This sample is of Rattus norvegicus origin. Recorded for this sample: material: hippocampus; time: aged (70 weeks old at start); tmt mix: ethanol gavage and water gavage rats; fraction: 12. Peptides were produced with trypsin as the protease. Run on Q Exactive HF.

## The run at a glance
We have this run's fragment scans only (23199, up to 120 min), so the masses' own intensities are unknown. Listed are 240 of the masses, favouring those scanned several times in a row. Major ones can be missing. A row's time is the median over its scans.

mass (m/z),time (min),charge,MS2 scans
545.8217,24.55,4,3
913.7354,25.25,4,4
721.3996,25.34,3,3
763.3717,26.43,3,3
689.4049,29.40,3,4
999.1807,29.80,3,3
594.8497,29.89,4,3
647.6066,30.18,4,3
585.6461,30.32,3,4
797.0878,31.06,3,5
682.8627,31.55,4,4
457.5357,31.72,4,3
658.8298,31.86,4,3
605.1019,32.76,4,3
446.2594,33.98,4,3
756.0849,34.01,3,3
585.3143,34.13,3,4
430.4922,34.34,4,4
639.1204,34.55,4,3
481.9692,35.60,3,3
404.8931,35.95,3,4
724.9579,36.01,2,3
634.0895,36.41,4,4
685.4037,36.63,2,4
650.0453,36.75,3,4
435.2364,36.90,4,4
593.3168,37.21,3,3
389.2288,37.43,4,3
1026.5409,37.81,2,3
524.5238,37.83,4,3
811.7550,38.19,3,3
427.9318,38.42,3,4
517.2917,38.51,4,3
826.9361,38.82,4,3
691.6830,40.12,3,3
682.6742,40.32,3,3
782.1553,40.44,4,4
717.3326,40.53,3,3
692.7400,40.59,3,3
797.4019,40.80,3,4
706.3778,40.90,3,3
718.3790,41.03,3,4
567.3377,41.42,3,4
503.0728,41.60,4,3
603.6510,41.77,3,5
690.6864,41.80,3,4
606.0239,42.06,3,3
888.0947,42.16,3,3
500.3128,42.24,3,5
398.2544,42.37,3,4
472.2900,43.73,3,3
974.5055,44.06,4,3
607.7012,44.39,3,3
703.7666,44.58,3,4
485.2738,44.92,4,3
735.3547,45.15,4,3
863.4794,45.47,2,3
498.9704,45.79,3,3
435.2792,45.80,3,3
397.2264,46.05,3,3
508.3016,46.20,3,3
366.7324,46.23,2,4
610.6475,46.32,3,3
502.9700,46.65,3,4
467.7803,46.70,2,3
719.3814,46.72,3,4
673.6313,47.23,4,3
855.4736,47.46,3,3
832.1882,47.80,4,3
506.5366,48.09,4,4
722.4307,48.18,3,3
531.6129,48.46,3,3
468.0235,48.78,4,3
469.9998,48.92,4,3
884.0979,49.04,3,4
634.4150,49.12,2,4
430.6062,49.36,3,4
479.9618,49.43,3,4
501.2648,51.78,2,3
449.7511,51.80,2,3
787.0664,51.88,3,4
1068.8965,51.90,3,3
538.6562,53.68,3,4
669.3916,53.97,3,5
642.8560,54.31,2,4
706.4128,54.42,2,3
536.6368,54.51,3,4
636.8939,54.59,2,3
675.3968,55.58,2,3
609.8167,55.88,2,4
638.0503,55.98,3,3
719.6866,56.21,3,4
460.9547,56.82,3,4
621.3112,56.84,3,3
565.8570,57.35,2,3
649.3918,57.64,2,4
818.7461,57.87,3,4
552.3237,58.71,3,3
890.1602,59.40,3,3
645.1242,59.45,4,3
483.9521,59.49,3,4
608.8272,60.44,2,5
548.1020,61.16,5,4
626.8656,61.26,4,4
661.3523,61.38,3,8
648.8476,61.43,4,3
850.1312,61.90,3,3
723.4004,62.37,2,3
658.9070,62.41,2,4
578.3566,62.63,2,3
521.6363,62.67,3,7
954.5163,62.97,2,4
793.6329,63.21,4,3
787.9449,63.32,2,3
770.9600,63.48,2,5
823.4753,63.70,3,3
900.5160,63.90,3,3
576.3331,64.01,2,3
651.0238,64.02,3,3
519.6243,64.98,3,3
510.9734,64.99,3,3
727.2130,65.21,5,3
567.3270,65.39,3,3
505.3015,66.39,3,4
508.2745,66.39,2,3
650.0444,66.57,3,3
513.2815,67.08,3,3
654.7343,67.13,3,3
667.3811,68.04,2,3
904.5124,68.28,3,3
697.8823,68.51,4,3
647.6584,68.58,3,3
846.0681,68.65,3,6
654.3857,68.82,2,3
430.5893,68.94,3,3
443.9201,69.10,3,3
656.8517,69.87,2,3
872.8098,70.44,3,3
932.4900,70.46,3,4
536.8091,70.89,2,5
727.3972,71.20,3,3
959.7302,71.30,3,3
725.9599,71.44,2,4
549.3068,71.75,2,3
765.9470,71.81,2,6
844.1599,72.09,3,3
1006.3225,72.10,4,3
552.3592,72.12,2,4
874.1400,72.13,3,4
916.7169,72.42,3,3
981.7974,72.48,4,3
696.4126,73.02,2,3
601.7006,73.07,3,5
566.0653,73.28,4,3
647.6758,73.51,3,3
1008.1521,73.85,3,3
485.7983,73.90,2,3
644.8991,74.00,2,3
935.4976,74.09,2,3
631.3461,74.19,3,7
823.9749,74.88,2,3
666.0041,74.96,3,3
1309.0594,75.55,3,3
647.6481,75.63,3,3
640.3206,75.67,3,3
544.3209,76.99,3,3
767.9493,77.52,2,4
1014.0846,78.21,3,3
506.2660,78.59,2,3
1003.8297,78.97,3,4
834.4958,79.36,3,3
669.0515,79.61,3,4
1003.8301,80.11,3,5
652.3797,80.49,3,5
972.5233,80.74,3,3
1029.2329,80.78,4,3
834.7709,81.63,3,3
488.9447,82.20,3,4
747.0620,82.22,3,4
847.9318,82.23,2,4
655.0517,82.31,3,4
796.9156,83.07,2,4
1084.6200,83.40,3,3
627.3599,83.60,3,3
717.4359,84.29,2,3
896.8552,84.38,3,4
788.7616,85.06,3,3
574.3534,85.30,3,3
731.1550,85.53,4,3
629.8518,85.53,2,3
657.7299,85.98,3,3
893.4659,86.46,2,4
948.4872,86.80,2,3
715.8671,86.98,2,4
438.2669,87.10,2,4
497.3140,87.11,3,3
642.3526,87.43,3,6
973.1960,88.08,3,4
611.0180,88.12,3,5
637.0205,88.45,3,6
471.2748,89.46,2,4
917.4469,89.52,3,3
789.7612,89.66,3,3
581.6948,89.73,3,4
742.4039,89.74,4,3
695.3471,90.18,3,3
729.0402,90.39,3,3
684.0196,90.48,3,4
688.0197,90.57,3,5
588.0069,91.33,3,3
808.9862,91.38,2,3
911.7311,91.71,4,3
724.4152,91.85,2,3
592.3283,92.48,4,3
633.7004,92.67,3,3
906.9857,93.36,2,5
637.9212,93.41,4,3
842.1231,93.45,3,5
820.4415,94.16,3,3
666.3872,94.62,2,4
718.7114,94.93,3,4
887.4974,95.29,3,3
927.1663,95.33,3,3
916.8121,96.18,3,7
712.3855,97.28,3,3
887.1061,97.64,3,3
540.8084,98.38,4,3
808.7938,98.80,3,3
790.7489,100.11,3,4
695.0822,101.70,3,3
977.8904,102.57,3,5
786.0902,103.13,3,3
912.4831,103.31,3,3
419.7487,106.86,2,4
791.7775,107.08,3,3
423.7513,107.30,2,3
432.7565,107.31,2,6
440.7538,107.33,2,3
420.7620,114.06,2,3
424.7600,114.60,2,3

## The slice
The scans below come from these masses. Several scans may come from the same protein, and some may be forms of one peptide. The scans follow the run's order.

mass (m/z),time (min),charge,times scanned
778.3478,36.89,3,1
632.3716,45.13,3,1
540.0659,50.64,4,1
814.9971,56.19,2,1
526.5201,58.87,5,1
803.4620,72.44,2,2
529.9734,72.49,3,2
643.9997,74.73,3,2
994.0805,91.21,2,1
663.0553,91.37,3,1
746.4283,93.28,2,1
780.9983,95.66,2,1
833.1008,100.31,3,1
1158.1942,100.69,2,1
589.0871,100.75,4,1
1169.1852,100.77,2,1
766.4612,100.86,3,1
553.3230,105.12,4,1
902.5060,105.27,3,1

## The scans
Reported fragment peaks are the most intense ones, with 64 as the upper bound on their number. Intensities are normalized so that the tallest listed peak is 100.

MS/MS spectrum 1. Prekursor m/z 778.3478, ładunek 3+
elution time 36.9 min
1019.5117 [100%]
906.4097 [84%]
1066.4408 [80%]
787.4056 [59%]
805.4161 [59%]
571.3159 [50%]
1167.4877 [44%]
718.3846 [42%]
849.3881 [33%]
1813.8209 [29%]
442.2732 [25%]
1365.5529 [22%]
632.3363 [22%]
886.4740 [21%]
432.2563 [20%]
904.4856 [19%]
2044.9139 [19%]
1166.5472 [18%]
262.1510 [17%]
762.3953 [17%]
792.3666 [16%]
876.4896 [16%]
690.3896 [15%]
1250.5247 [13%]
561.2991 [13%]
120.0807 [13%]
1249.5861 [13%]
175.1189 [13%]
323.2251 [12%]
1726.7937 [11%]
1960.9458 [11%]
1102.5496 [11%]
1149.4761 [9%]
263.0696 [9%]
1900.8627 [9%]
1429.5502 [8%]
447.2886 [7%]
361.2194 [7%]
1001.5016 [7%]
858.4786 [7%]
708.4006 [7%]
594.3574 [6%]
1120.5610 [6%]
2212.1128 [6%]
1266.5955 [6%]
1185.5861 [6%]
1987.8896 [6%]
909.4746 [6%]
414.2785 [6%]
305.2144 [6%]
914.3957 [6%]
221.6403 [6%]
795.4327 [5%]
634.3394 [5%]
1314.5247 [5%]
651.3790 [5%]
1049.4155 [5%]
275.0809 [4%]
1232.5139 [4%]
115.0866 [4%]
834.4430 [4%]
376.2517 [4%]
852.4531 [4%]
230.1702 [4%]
Ranked matches:
- (tmtpro)-HEFSVDM(ox)TC(cam)GGC(cam)AEAVSR (confidence 99%)
From: Copper transport protein ATOX1 (Atox1, Q9WUC4)
Fragment ions: 175.12: y1, 262.15: y2, 361.22: y3, 432.26: y4, 561.30: y5, 632.34: y6, 792.37: y7, 849.39: y8, 906.41: y9, 1066.44: y10, 1167.49: y11, 1314.52: y12, 1429.55: y13, 442.27: b1, 221.64: b1 2+, 571.32: b2, 718.38: b3, 805.42: b4, 904.49: b5, 1019.51: b6, 1166.55: b7, 1049.42: y10-NH3, 1149.48: y11-H2O, 1250.52: y12-CH4SO, 1365.55: y13-CH4SO, 787.41: b4-H2O, 886.47: b5-H2O, 1001.50: b6-H2O, 1102.55: b7-CH4SO, 1249.59: b8-H2O, 414.28: a1, 690.39: a3, 876.49: a5, 263.07: internal DM(ox), 275.08: internal C(cam)GG, 120.08: Imm-F, 305.21: intact tag

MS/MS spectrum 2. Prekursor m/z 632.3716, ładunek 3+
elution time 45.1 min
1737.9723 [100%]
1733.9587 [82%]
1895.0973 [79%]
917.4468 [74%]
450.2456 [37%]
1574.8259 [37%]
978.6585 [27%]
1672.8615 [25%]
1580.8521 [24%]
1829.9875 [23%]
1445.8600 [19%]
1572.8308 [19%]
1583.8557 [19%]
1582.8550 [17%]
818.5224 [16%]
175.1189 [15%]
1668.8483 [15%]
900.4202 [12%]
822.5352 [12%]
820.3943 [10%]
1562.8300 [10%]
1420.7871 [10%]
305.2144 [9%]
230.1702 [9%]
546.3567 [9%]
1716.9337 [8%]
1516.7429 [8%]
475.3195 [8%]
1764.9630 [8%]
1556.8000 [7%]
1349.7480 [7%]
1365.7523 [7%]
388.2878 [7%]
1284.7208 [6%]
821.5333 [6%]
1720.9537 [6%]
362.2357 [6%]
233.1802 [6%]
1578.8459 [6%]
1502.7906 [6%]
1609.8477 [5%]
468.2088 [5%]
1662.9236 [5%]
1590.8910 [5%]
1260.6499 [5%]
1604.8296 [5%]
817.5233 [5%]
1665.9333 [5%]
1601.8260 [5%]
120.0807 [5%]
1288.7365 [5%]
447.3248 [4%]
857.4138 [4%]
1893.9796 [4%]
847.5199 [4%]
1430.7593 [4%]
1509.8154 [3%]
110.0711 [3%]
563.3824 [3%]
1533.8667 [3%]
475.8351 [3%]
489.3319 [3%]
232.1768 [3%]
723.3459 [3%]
Ranked matches:
- (tmtpro)-GIAK(tmtpro)PPSADFQR (confidence 99%)
From: Immunoglobulin-binding protein 1 (Igbp1, O08836)
Fragment ions: 175.12: y1, 450.25: y3, 723.35: y6, 820.39: y7, 917.45: y8, 1349.75: y9, 1420.79: y10, 1533.87: y11, 362.24: b1, 475.32: b2, 546.36: b3, 978.66: b4, 1445.86: b9, 900.42: y8-NH3, 447.32: a2, 1895.10: precursor, 468.21: internal PPSAD, 120.08: Imm-F, 305.21: intact tag

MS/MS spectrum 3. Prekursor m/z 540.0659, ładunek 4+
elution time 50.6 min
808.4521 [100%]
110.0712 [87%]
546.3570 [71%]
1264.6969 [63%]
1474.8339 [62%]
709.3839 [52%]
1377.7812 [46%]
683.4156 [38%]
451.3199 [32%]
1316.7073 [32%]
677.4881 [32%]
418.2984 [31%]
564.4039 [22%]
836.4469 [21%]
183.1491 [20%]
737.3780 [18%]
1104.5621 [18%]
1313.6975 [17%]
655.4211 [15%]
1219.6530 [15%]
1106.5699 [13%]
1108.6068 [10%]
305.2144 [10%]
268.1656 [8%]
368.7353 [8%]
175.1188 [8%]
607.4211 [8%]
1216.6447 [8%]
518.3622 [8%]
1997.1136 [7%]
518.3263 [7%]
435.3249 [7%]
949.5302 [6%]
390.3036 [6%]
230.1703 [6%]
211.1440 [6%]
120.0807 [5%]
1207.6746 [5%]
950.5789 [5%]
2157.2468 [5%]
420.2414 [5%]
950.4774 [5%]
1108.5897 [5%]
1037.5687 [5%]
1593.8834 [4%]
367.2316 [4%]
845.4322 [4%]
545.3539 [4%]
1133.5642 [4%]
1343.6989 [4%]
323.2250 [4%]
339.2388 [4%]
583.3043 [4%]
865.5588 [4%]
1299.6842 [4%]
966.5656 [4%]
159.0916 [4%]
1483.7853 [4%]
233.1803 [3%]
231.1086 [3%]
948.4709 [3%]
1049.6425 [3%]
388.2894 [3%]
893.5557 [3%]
Ranked matches:
- (tmtpro)-LQHPLGVAWDEK(tmtpro)R (confidence 99%)
From: NHL repeat containing 2 (Nhlrc2, A0ABK0M4I3)
Fragment ions: 175.12: y1, 607.42: y2, 368.74: y3 2+, 1037.57: y5, 1108.61: y6, 1207.67: y7, 1264.70: y8, 1377.78: y9, 1474.83: y10, 418.30: b1, 546.36: b2, 683.42: b3, 893.56: b5, 950.58: b6, 1049.64: b7, 1593.88: y11-H2O, 390.30: a1, 518.36: a2, 655.42: a3, 865.56: a5, 2157.25: precursor, 183.15: internal PL-CO, 211.14: internal PL, 268.17: internal PLG, 367.23: internal PLGV, 110.07: Imm-H, 159.09: Imm-W, 305.21: intact tag

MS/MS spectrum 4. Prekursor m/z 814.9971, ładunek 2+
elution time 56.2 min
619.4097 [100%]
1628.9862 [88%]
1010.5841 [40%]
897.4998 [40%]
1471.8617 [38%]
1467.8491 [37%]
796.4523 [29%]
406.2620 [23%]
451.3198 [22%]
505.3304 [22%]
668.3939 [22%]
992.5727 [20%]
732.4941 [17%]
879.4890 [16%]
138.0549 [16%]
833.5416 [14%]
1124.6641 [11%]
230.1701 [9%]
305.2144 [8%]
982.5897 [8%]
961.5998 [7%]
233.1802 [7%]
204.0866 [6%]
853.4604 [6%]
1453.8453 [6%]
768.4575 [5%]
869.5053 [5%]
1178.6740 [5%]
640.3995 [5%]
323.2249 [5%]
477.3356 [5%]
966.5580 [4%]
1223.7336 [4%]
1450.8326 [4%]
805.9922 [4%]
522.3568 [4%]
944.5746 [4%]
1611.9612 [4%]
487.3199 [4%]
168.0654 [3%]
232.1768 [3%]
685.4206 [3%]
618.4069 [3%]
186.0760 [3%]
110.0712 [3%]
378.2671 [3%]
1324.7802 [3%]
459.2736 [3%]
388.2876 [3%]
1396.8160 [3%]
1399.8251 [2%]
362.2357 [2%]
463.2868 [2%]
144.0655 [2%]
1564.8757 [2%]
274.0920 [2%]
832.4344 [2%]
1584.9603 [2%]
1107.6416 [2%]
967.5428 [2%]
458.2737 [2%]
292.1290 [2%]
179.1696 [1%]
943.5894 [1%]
Ranked matches:
- (tmtpro)-TVYQTLPAK(tmtpro) (confidence 99%)
From: Oxysterol-binding protein (Osbp2, D3ZHG4)
Fragment ions: 451.32: y1, 522.36: y2, 619.41: y3, 732.49: y4, 833.54: y5, 961.60: y6, 1124.66: y7, 1223.73: y8, 406.26: b1, 505.33: b2, 668.39: b3, 796.45: b4, 897.50: b5, 1010.58: b6, 1107.64: b7, 1178.67: b8, 943.59: y6-H2O, 944.57: y6-NH3, 487.32: b2-H2O, 879.49: b5-H2O, 992.57: b6-H2O, 378.27: a1, 477.34: a2, 640.40: a3, 768.46: a4, 869.51: a5, 982.59: a6, 805.99: precursor-H2O 2+, 1628.99: precursor, 292.13: internal YQ, 305.21: intact tag

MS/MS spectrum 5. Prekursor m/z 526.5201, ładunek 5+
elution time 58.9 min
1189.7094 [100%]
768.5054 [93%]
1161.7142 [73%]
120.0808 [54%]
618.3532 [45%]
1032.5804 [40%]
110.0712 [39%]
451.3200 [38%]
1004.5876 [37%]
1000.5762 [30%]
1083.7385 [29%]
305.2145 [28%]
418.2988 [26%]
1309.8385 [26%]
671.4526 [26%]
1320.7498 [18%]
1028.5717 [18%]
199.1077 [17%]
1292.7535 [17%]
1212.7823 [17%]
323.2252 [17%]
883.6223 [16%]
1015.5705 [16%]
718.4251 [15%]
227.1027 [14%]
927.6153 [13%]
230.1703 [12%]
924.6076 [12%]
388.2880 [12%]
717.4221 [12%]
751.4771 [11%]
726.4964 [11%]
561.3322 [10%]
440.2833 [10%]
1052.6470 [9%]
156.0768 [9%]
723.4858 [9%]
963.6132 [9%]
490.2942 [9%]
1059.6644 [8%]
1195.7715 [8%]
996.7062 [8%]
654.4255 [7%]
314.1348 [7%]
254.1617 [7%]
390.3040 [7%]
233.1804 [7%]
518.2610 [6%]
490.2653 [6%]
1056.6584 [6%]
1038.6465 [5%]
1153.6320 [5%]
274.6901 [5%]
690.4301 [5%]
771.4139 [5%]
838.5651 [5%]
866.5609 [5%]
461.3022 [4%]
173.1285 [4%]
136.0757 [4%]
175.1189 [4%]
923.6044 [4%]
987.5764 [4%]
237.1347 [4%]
Ranked matches:
- (tmtpro)-LPRPPPPEMPESLK(tmtpro)K(tmtpro) (confidence 99%)
From: Solute carrier family 25 member 3 (Slc25a3, P16036)
Fragment ions: 451.32: y1, 883.62: y2, 996.71: y3, 1083.74: y4, 1212.78: y5, 1309.84: y6, 418.30: b1, 671.45: b3, 768.51: b4, 1059.66: b7, 654.43: b3-NH3, 751.48: b4-NH3, 390.30: a1, 314.13: internal PES, 518.26: internal PPPPE, 305.21: intact tag

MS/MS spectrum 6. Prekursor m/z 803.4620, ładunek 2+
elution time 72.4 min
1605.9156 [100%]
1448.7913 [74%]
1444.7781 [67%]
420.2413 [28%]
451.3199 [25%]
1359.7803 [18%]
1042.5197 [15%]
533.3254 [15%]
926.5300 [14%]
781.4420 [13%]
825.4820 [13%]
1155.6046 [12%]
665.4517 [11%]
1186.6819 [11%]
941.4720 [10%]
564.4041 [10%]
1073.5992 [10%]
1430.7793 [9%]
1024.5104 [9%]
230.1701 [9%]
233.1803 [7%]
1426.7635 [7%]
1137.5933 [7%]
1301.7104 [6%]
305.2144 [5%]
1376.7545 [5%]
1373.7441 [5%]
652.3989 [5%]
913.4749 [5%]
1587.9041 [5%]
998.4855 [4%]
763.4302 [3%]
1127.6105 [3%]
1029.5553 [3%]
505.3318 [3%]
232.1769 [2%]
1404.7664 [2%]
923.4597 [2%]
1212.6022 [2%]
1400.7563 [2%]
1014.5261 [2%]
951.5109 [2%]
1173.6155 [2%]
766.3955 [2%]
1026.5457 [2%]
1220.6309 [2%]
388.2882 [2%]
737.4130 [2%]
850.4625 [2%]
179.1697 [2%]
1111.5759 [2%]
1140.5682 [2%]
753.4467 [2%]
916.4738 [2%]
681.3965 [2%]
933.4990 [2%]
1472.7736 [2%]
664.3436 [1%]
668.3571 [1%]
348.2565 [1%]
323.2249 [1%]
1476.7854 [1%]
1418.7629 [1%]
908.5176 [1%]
Ranked matches:
- (tmtpro)-DLFTC(cam)TIK(tmtpro) (confidence 99%)
From: Cullin-associated NEDD8-dissociated protein 1 (Cand1, P97536)
Fragment ions: 451.32: y1, 564.40: y2, 665.45: y3, 825.48: y4, 926.53: y5, 1073.60: y6, 1186.68: y7, 420.24: b1, 533.33: b2, 781.44: b4, 941.47: b5, 1042.52: b6, 1155.60: b7, 908.52: y5-H2O, 763.43: b4-H2O, 923.46: b5-H2O, 1024.51: b6-H2O, 1137.59: b7-H2O, 505.33: a2, 652.40: a3, 753.45: a4, 913.47: a5, 1014.53: a6, 1127.61: a7, 1605.92: precursor, 305.21: intact tag

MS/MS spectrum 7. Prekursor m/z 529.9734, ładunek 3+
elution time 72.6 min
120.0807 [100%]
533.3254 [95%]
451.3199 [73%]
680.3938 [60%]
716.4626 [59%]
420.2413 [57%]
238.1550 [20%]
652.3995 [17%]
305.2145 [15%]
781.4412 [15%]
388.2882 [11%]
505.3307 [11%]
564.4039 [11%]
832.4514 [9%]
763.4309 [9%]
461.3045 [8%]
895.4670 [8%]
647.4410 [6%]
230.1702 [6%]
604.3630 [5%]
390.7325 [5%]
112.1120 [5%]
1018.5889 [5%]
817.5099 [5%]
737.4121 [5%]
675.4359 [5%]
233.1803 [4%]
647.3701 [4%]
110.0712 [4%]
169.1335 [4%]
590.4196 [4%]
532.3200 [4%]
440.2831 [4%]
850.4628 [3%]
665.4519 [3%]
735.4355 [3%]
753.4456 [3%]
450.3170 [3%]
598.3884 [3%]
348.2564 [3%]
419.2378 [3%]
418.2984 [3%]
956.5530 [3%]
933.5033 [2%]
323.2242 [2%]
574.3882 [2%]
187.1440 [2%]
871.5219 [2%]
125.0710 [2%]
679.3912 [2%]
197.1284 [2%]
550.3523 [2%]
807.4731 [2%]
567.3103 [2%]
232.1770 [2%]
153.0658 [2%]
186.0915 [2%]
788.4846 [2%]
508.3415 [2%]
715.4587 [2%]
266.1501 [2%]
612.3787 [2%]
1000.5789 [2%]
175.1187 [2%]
Compared with scan 6, the neutral mass is about 18.01 Da lighter. Recurring here: that scan's b1, b2, b4, y1 and y2. Moved by the same mass: that scan's y3 to 647.44, y4 to 807.47.
Ranked matches:
- (tmtpro)-DLFTC(cam)T(-h2o)IK(tmtpro) (confidence 85%)
- something else (confidence 15%)
From: Cullin-associated NEDD8-dissociated protein 1 (Cand1, P97536)
Fragment ions: 451.32: y1, 564.40: y2, 647.44: y3, 807.47: y4, 420.24: b1, 533.33: b2, 680.39: b3, 781.44: b4, 763.43: b4-H2O, 505.33: a2, 652.40: a3, 753.45: a4, 169.13: internal T(-h2o)I-CO, 197.13: internal T(-h2o)I, 120.08: Imm-F, 305.21: intact tag

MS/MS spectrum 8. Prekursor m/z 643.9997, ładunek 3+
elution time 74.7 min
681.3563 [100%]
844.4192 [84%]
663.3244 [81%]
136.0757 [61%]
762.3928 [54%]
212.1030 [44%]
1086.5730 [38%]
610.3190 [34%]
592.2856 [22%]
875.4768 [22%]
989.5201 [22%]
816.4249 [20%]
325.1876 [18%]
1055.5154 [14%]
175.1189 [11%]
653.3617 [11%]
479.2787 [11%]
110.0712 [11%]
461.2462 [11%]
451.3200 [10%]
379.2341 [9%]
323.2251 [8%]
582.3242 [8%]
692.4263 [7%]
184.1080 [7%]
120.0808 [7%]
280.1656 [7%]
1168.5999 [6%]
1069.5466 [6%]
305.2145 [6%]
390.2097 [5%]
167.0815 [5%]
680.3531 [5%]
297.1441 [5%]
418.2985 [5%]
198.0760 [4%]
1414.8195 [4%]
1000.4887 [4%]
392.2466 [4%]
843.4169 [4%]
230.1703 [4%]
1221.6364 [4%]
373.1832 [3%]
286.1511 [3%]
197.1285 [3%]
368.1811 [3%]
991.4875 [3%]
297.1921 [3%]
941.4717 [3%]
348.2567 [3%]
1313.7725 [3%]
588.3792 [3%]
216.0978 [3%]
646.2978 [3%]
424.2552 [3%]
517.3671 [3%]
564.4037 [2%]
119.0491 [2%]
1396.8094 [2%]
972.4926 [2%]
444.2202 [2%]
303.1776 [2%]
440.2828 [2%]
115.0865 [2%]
Ranked matches:
- (tmtpro)-SSMAYPNLVAMASQR (confidence 99%)
From: Immunoglobulin-binding protein 1 (Igbp1, O08836)
Fragment ions: 175.12: y1, 303.18: y2, 390.21: y3, 461.25: y4, 592.29: y5, 663.32: y6, 762.39: y7, 875.48: y8, 989.52: y9, 1086.57: y10, 392.25: b1, 479.28: b2, 610.32: b3, 681.36: b4, 844.42: b5, 941.47: b6, 1055.52: b7, 1168.60: b8, 286.15: y2-NH3, 373.18: y3-NH3, 444.22: y4-NH3, 646.30: y6-NH3, 972.49: y9-NH3, 1069.55: y10-NH3, 582.32: a3, 653.36: a4, 816.42: a5, 184.11: internal PN-CO, 212.10: internal PN, 216.10: internal SQ, 325.19: internal PNL, 424.26: internal PNLV, 136.08: Imm-Y, 305.21: intact tag

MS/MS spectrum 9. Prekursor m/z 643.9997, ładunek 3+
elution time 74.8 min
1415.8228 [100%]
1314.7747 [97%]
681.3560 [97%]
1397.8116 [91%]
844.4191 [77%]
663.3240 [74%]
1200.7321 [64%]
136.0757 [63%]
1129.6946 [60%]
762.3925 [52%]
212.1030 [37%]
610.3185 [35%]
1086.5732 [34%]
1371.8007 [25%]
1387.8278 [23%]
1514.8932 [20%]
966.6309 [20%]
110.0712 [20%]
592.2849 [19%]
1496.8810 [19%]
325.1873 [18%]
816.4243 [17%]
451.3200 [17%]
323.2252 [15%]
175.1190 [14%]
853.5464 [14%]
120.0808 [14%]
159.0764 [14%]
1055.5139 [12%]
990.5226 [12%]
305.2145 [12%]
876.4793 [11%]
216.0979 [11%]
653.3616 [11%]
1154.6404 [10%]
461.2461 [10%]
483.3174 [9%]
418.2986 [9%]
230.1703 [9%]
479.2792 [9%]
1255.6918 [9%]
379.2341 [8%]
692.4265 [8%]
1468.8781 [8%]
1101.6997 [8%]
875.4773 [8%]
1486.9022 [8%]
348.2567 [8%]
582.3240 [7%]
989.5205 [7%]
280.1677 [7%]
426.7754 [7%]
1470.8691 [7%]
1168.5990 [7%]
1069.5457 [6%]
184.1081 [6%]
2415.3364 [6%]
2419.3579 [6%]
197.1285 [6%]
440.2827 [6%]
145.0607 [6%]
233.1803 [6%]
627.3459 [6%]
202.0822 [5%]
The same precursor as scan 8 and at about the same time. Shared peaks include that scan's y1, y4, y5, y6, y7, y8, y9 and y10.
Ranked matches:
- (tmtpro)-SSMAYPNLVAMASQR (confidence 99%)
From: Immunoglobulin-binding protein 1 (Igbp1, O08836)
Fragment ions: 175.12: y1, 461.25: y4, 592.28: y5, 663.32: y6, 762.39: y7, 875.48: y8, 989.52: y9, 1086.57: y10, 479.28: b2, 610.32: b3, 681.36: b4, 844.42: b5, 1055.51: b7, 1168.60: b8, 1069.55: y10-NH3, 582.32: a3, 653.36: a4, 816.42: a5, 325.19: internal PNL, 136.08: Imm-Y, 305.21: intact tag

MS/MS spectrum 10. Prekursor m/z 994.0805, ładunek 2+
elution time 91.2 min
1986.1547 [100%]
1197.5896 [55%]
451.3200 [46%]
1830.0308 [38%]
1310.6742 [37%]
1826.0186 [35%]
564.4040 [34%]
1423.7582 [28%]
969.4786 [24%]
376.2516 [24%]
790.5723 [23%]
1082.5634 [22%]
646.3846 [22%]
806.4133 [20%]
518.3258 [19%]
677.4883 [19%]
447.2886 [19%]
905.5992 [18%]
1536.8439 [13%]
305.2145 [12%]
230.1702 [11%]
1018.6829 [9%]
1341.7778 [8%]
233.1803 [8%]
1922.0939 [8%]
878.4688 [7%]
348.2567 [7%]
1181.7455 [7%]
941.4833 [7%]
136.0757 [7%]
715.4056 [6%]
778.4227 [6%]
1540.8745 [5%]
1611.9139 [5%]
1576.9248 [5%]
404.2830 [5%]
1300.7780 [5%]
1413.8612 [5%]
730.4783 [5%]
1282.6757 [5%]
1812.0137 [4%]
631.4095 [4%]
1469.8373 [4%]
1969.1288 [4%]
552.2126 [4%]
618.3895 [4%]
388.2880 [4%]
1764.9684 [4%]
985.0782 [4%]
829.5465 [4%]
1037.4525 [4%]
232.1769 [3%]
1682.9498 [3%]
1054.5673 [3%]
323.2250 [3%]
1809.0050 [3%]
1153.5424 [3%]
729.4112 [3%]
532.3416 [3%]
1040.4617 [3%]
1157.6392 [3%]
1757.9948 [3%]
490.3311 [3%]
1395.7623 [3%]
Ranked matches:
- (tmtpro)-AAAQC(cam)YIDLIIK(tmtpro) (confidence 99%)
From: Coatomer subunit beta (Copb1, P23514)
Fragment ions: 451.32: y1, 564.40: y2, 677.49: y3, 790.57: y4, 905.60: y5, 1018.68: y6, 1181.75: y7, 1341.78: y8, 1469.84: y9, 1540.87: y10, 1611.91: y11, 376.25: b1, 447.29: b2, 518.33: b3, 646.38: b4, 806.41: b5, 969.48: b6, 1082.56: b7, 1197.59: b8, 1310.67: b9, 1423.76: b10, 1536.84: b11, 348.26: a1, 490.33: a3, 618.39: a4, 778.42: a5, 941.48: a6, 1054.57: a7, 1282.68: a9, 1395.76: a10, 985.08: precursor-H2O 2+, 552.21: internal C(cam)YID, 136.08: Imm-Y, 305.21: intact tag

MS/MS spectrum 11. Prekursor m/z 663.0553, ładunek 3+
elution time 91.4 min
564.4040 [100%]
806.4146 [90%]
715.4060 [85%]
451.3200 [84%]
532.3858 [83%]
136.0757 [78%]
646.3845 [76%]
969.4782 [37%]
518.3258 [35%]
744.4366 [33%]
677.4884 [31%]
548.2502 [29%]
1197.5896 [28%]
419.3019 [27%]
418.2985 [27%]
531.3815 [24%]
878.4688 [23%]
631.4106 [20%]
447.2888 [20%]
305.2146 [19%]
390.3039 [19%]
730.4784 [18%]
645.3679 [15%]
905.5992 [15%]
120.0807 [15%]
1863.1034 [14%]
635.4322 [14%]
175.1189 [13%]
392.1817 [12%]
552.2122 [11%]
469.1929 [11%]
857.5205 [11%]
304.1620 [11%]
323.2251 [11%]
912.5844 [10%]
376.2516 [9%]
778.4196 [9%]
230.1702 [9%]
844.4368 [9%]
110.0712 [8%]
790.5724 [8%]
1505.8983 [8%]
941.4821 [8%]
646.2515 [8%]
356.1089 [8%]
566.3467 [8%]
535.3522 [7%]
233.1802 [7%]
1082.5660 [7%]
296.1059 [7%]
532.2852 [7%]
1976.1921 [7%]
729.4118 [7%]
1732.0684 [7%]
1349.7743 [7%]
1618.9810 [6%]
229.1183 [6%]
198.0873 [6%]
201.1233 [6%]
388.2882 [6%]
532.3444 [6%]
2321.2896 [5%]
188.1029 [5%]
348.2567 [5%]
The same neutral mass as scan 10, in a different charge state and at about the same time. Recurring here: that scan's b6, b7, b8, y1, y2, y3, y4 and y5.
Ranked matches:
- (tmtpro)-AAAQC(cam)YIDLIIK(tmtpro) (confidence 99%)
From: Coatomer subunit beta (Copb1, P23514)
Fragment ions: 451.32: y1, 564.40: y2, 677.49: y3, 790.57: y4, 905.60: y5, 376.25: b1, 447.29: b2, 518.33: b3, 646.38: b4, 806.41: b5, 969.48: b6, 1082.57: b7, 1197.59: b8, 348.26: a1, 778.42: a5, 941.48: a6, 201.12: internal ID-CO, 229.12: internal ID, 392.18: internal YID, 552.21: internal C(cam)YID, 136.08: Imm-Y, 305.21: intact tag
Likely interfering peptide: (tmtpro)-VQVVVTVLDYDK(tmtpro) [z=3] - 532.34: b2, 566.35: y2, 631.41: b3, 729.41: y3, 730.48: b4, 844.44: y4

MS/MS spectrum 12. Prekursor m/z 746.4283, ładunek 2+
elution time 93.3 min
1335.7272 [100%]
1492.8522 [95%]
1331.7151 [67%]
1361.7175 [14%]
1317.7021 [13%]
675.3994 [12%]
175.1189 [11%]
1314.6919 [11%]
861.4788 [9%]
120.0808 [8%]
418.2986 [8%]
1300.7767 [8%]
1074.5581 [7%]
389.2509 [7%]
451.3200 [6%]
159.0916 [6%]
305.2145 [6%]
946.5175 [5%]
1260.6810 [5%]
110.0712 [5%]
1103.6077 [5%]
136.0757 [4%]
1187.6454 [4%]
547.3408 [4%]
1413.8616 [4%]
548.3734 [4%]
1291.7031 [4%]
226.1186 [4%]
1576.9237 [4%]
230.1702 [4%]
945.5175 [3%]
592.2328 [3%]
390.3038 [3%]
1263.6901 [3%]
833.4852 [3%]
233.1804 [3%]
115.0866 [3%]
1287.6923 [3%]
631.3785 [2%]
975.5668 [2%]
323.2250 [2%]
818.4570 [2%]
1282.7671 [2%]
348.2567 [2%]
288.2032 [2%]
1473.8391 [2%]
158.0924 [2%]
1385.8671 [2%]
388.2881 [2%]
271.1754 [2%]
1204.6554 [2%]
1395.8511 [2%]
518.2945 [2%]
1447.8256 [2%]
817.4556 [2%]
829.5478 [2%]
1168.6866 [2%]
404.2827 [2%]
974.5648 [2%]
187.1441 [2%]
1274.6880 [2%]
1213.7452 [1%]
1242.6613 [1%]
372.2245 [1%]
Ranked matches:
- (tmtpro)-LEQWLETLR (confidence 99%)
From: LIM domain kinase 1 (Limk1, P53669)
Fragment ions: 175.12: y1, 288.20: y2, 389.25: y3, 518.29: y4, 631.38: y5, 817.46: y6, 945.52: y7, 1074.56: y8, 418.30: b1, 547.34: b2, 675.40: b3, 861.48: b4, 974.56: b5, 1103.61: b6, 1204.66: b7, 158.09: y1-NH3, 271.18: y2-NH3, 372.22: y3-NH3, 390.30: a1, 833.49: a4, 159.09: Imm-W, 305.21: intact tag

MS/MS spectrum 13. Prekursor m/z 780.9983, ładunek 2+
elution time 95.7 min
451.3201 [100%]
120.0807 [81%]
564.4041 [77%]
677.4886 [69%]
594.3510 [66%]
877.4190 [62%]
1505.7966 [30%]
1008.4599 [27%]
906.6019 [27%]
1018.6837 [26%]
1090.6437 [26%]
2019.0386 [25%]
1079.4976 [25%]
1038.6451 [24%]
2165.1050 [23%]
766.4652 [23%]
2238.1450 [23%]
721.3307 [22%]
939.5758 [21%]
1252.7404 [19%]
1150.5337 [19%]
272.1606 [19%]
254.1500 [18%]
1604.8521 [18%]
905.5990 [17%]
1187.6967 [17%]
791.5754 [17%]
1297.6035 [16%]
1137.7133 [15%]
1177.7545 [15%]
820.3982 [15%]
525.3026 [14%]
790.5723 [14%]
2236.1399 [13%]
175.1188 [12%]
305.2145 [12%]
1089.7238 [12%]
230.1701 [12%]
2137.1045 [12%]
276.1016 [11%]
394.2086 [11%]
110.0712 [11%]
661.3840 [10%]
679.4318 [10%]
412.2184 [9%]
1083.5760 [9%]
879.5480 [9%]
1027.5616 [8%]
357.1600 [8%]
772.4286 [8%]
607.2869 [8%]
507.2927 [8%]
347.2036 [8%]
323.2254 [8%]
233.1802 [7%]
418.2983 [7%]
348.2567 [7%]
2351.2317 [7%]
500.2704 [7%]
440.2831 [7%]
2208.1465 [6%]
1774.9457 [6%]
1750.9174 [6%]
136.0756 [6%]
Ranked matches:
- LGTLSALDILIK(tmtpro) (confidence 99%)
From: Cullin-associated NEDD8-dissociated protein 1 (Cand1, P97536)
Fragment ions: 451.32: y1, 564.40: y2, 677.49: y3, 790.57: y4, 905.60: y5, 1018.68: y6, 1089.72: y7, 272.16: b3, 254.15: b3-H2O, 525.30: b6-H2O, 305.21: intact tag

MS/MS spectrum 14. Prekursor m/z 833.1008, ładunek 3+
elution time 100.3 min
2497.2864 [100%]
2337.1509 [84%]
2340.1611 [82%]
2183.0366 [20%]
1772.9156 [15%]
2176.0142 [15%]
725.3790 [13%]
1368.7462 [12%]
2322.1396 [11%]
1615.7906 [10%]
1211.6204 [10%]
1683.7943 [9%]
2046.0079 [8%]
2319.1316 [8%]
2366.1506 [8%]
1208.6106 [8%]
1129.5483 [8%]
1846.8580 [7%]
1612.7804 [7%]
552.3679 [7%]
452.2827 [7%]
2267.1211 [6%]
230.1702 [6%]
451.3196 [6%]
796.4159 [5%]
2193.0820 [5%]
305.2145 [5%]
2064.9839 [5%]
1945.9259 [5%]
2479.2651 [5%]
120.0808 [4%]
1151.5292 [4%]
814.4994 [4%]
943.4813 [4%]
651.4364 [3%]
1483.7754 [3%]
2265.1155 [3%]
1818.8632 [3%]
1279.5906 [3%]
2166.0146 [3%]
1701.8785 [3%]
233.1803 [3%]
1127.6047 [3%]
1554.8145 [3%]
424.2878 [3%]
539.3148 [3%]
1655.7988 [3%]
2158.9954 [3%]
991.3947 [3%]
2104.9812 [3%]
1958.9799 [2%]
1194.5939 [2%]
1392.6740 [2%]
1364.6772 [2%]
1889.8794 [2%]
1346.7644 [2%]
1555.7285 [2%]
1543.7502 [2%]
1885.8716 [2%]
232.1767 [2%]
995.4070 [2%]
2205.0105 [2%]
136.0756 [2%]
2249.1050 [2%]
Ranked matches:
- (tmtpro)-FSADAFADQLYQYVTK(tmtpro) plus a sodium ion in place of a proton (+21.982 Da), site not determined (confidence 90%)
From: Alpha-1,3/1,6-mannosyltransferase ALG2 (Alg2, A6KJG8)
Fragment ions: 451.32: y1, 552.37: y2, 651.44: y3, 814.50: y4, 1346.76: y8, 1483.78: y9, 1554.81: y10, 1701.88: y11, 1772.92: y12, 1958.98: y14, 2046.01: y15, 452.28: b1, 539.31: b2, 725.38: b4, 796.42: b5, 943.48: b6, 1151.53: b8, 1279.59: b9, 1392.67: b10, 1555.73: b11, 1683.79: b12, 1846.86: b13, 1945.93: b14, 424.29: a1, 1364.68: a10, 1655.80: a12, 1818.86: a13, 2497.29: precursor, 120.08: Imm-F, 136.08: Imm-Y, 305.21: intact tag

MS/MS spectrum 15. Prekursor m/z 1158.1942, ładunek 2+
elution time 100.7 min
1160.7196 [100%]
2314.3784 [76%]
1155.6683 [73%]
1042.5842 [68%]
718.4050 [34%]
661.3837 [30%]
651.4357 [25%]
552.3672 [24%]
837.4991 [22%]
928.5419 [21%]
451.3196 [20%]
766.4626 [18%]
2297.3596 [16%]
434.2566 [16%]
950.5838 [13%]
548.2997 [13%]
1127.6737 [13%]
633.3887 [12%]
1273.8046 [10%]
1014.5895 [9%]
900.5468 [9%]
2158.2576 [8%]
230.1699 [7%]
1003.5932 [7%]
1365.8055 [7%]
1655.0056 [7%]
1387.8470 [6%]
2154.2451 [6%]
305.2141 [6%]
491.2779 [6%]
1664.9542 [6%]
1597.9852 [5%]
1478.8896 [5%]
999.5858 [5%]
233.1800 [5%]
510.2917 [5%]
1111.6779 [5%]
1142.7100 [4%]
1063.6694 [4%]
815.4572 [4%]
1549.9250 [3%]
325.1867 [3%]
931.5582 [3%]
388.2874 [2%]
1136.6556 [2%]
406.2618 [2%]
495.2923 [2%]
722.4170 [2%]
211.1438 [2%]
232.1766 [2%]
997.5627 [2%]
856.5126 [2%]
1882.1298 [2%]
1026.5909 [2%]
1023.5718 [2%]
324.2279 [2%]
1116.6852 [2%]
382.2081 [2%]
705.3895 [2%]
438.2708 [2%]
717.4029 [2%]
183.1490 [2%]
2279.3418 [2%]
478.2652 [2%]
Ranked matches:
- (tmtpro)-EGGLGPLNIPLLADVTK(tmtpro) (confidence 99%)
From: Peroxiredoxin-2 (Prdx2, P35704)
Fragment ions: 451.32: y1, 552.37: y2, 651.44: y3, 766.46: y4, 837.50: y5, 950.58: y6, 1063.67: y7, 1160.72: y8, 1273.80: y9, 1387.85: y10, 1597.99: y12, 1655.01: y13, 1882.13: y16, 434.26: b1, 491.28: b2, 548.30: b3, 661.38: b4, 718.41: b5, 815.46: b6, 928.54: b7, 1042.58: b8, 1155.67: b9, 1365.81: b11, 1478.89: b12, 1549.93: b13, 1664.95: b14, 1142.71: y8-H2O, 406.26: a1, 633.39: a4, 900.55: a7, 1014.59: a8, 1127.67: a9, 183.15: internal PL-CO, 211.14: internal PL, 324.23: internal IPL, 325.19: internal PLN, 382.21: internal GPLN, 438.27: internal PLNI, 510.29: internal PLLAD, 305.21: intact tag

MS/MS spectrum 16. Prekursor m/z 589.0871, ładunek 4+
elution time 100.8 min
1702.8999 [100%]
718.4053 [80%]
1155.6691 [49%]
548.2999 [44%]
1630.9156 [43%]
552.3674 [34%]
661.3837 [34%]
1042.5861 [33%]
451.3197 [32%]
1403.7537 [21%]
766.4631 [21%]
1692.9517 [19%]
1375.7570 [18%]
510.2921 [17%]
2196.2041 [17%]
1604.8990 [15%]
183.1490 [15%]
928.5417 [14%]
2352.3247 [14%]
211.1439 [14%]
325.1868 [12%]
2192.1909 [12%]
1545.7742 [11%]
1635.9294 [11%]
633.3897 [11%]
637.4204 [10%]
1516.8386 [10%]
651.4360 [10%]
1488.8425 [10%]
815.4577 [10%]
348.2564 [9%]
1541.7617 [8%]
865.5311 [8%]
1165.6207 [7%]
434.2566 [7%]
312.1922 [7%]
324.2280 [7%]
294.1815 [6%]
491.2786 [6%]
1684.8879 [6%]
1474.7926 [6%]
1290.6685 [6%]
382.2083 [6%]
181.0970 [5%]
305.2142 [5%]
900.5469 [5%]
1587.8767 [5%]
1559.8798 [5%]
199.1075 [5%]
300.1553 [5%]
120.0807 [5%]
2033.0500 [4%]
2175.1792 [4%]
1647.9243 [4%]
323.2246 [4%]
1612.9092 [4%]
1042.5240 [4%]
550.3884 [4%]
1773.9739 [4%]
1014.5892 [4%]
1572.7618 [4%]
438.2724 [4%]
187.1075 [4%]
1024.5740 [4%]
Ranked matches: no peptide assigned

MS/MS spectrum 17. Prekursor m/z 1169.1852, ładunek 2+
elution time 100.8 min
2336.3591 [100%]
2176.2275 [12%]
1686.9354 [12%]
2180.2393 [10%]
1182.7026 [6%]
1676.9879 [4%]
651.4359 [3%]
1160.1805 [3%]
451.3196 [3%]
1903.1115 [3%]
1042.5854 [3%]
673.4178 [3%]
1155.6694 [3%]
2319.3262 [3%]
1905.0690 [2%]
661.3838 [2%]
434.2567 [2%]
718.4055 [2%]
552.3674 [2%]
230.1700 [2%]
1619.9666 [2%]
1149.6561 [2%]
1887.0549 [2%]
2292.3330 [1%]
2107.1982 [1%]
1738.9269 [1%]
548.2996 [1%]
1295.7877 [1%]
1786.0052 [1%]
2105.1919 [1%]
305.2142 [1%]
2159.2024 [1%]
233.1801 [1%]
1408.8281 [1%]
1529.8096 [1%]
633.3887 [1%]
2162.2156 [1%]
Relative to scan 15, the neutral mass is about 21.98 Da heavier. Recurring here: scan 15's b3, b4, b5, b8, b9, y1, y2 and y3. Shifted by that mass: scan 15's b14 to 1686.94, y8 to 1182.70, y9 to 1295.79, y12 to 1619.97, y13 to 1676.99.
Ranked matches:
- (tmtpro)-EGGLGPLNIPLLADVTK(tmtpro) with a sodium ion in place of a proton (+21.982 Da); the site is not settled (confidence 90%)
From: Peroxiredoxin-2 (Prdx2, P35704)
Fragment ions: 451.32: y1, 552.37: y2, 651.44: y3, 1182.70: y8, 1295.79: y9, 1619.97: y12, 1676.99: y13, 434.26: b1, 548.30: b3, 661.38: b4, 718.41: b5, 1042.59: b8, 1155.67: b9, 1686.94: b14, 1786.01: b15, 1887.05: b16, 633.39: a4, 1160.18: precursor-H2O 2+, 305.21: intact tag

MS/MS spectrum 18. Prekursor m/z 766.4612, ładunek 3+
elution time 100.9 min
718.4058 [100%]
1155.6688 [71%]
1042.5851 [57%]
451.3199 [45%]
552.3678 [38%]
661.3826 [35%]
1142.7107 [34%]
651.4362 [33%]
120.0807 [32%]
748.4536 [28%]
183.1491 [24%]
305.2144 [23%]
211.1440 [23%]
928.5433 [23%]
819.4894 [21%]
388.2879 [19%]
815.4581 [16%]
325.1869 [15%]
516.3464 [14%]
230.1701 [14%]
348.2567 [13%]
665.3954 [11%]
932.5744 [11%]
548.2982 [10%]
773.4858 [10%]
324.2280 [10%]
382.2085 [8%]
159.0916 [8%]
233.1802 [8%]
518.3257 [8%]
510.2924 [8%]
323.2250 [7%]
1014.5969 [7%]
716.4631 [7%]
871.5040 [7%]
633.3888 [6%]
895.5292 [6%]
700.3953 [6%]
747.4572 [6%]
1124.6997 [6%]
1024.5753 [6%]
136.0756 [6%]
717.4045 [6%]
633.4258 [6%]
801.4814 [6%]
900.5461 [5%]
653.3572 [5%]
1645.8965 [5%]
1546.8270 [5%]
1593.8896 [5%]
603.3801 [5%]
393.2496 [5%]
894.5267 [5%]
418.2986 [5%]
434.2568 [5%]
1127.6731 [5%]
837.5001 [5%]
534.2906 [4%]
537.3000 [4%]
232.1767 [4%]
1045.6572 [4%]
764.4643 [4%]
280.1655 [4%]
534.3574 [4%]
Relative to scan 15, the neutral mass is about 18.01 Da lighter. The peaks in common include scan 15's b5, b6, b7, b8, b9, y1, y2 and y3. Shifted by that mass: scan 15's y4 to 748.45, y5 to 819.49, y6 to 932.57, y7 to 1045.66, y8 to 1142.71.
Ranked matches:
- (tmtpro)-EGGLGPLNIPLLAD(-h2o)VTK(tmtpro) (confidence 90%)
From: Peroxiredoxin-2 (Prdx2, P35704)
Fragment ions: 451.32: y1, 552.37: y2, 651.44: y3, 748.45: y4, 819.49: y5, 932.57: y6, 1045.66: y7, 1142.71: y8, 434.26: b1, 548.30: b3, 661.38: b4, 718.41: b5, 815.46: b6, 928.54: b7, 1042.59: b8, 1155.67: b9, 534.36: y2-H2O, 633.43: y3-H2O, 801.48: y5-H2O, 1124.70: y8-H2O, 700.40: b5-H2O, 1024.58: b8-H2O, 633.39: a4, 900.55: a7, 1014.60: a8, 1127.67: a9, 183.15: internal PL-CO, 211.14: internal PL, 324.23: internal IPL, 325.19: internal PLN, 382.21: internal GPLN, 305.21: intact tag

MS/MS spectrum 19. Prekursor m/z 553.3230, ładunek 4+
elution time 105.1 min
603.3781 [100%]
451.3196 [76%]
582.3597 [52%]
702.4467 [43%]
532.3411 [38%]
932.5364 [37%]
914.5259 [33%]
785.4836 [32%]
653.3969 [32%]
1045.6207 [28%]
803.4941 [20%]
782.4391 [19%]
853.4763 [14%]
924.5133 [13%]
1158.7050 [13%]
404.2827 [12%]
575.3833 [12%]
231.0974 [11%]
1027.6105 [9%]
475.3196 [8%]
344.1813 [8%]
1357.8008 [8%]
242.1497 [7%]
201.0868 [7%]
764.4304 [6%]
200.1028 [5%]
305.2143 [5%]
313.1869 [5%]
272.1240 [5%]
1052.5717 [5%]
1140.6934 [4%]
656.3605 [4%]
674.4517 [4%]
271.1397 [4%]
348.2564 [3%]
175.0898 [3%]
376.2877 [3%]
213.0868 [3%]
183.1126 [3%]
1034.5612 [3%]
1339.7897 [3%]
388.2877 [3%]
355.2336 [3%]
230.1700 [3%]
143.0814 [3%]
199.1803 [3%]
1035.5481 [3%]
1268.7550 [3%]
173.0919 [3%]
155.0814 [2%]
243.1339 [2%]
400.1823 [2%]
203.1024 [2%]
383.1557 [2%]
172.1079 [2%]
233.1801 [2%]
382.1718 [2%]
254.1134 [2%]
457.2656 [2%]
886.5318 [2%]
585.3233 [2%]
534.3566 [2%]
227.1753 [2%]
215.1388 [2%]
Ranked matches:
- (tmtpro)-VAGAVTELIQAAEAMK(tmtpro) (confidence 99%)
From: Talin 2 (Tln2, D3ZA84)
Fragment ions: 451.32: y1, 582.36: y2, 653.40: y3, 782.44: y4, 853.48: y5, 924.51: y6, 1052.57: y7, 404.28: b1, 475.32: b2, 532.34: b3, 603.38: b4, 702.45: b5, 803.49: b6, 932.54: b7, 1045.62: b8, 1158.71: b9, 1357.80: b11, 764.43: y4-H2O, 1034.56: y7-H2O, 1035.55: y7-NH3, 785.48: b6-H2O, 914.53: b7-H2O, 1027.61: b8-H2O, 1140.69: b9-H2O, 1268.76: b10-H2O, 1339.79: b11-H2O, 376.29: a1, 575.38: a4, 674.45: a5, 143.08: internal AA, 172.11: internal QA-CO, 173.09: internal AE-CO, 199.18: internal LI-CO, 200.10: internal QA, 201.09: internal AE, 203.10: internal TE-CO, 213.09: internal TE-H2O, 215.14: internal EL-CO, 227.18: internal LI, 231.10: internal TE, 242.15: internal IQ, 243.13: internal EL, 254.11: internal AAE-H2O, 271.14: internal QAA, 272.12: internal AAE, 313.19: internal IQA, 344.18: internal TEL, 355.23: internal LIQ, 400.18: internal QAAE, 457.27: internal TELI, 305.21: intact tag

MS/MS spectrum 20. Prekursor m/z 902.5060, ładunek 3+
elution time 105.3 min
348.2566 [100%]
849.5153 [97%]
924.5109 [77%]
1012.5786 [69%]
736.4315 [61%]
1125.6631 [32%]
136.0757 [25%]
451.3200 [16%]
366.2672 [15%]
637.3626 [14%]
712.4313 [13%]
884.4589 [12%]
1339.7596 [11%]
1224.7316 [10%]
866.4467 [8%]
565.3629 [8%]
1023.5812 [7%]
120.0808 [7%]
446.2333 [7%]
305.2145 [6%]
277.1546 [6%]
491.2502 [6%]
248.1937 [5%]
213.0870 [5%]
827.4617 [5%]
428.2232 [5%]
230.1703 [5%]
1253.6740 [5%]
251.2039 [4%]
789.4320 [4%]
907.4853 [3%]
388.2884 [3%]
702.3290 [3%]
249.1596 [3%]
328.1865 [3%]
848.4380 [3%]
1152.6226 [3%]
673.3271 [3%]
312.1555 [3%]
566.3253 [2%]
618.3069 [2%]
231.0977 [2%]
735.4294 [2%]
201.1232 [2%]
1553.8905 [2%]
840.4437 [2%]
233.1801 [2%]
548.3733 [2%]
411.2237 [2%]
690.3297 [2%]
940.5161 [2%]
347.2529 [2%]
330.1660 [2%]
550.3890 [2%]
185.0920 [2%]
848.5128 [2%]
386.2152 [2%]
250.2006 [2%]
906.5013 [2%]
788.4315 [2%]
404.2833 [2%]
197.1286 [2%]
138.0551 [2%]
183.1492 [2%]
Ranked matches:
- (tmtpro)-NFAVIYLVDITEVPDFNK(tmtpro) (confidence 99%)
From: N-terminal amino-acid N(alpha)-acetyltransferase NatA (Txnl4a, A0ABK0LCJ6)
Fragment ions: 451.32: y1, 565.36: y2, 712.43: y3, 827.46: y4, 924.51: y5, 1023.58: y6, 1152.62: y7, 1253.67: y8, 566.33: b2, 637.36: b3, 736.43: b4, 849.52: b5, 1012.58: b6, 1125.66: b7, 1224.73: b8, 1339.76: b9, 1553.89: b11, 906.50: y5-H2O, 907.49: y5-NH3, 185.09: internal PD-CO, 197.13: internal VP, 213.09: internal PD, 231.10: internal TE, 249.16: internal IY-CO, 277.15: internal IY, 312.16: internal VPD, 328.19: internal LVD, 330.17: internal DIT, 491.25: internal YLVD, 120.08: Imm-F, 136.08: Imm-Y, 305.21: intact tag

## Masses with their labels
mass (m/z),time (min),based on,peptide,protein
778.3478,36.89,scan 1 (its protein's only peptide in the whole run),(tmtpro)-HEFSVDM(ox)TC(cam)GGC(cam)AEAVSR,Atox1 (rests on one peptide)
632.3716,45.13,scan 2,(tmtpro)-GIAK(tmtpro)PPSADFQR,Igbp1
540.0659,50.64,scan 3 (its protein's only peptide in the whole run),(tmtpro)-LQHPLGVAWDEK(tmtpro)R,Nhlrc2 (rests on one peptide)
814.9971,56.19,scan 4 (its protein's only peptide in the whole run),(tmtpro)-TVYQTLPAK(tmtpro),Osbp2 (rests on one peptide)
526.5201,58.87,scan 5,(tmtpro)-LPRPPPPEMPESLK(tmtpro)K(tmtpro),Slc25a3
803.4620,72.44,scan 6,(tmtpro)-DLFTC(cam)TIK(tmtpro),Cand1
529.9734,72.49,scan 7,(tmtpro)-DLFTC(cam)T(-h2o)IK(tmtpro),Cand1
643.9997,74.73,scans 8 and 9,(tmtpro)-SSMAYPNLVAMASQR,Igbp1
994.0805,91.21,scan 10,(tmtpro)-AAAQC(cam)YIDLIIK(tmtpro),Copb1
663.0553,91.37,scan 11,(tmtpro)-AAAQC(cam)YIDLIIK(tmtpro),Copb1
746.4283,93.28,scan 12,(tmtpro)-LEQWLETLR,Limk1
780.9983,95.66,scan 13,LGTLSALDILIK(tmtpro),Cand1
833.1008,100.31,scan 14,(tmtpro)-FSADAFADQLYQYVTK(tmtpro) with a sodium ion in place of a proton (+21.982 Da); the site is not settled,Alg2
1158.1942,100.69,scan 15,(tmtpro)-EGGLGPLNIPLLADVTK(tmtpro),Prdx2
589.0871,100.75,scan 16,unknown,-
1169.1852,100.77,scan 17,"(tmtpro)-EGGLGPLNIPLLADVTK(tmtpro), carrying a sodium ion in place of a proton (+21.982 Da) at an undetermined site",Prdx2
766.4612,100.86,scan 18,(tmtpro)-EGGLGPLNIPLLAD(-h2o)VTK(tmtpro),Prdx2
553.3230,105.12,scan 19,(tmtpro)-VAGAVTELIQAAEAMK(tmtpro),Tln2
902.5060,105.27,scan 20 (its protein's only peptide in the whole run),(tmtpro)-NFAVIYLVDITEVPDFNK(tmtpro),Txnl4a (rests on one peptide)

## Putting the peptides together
- Scans 2, 8 and 9: 2 peptides of Immunoglobulin-binding protein 1 (Igbp1, O08836). These scans cover residues 142-156 and 285-296 of its 340 residues.
- Scans 6, 7 and 13: 2 peptides of Cullin-associated NEDD8-dissociated protein 1 (Cand1, P97536). These scans cover residues 567-574 and 668-679 of its 1230 residues.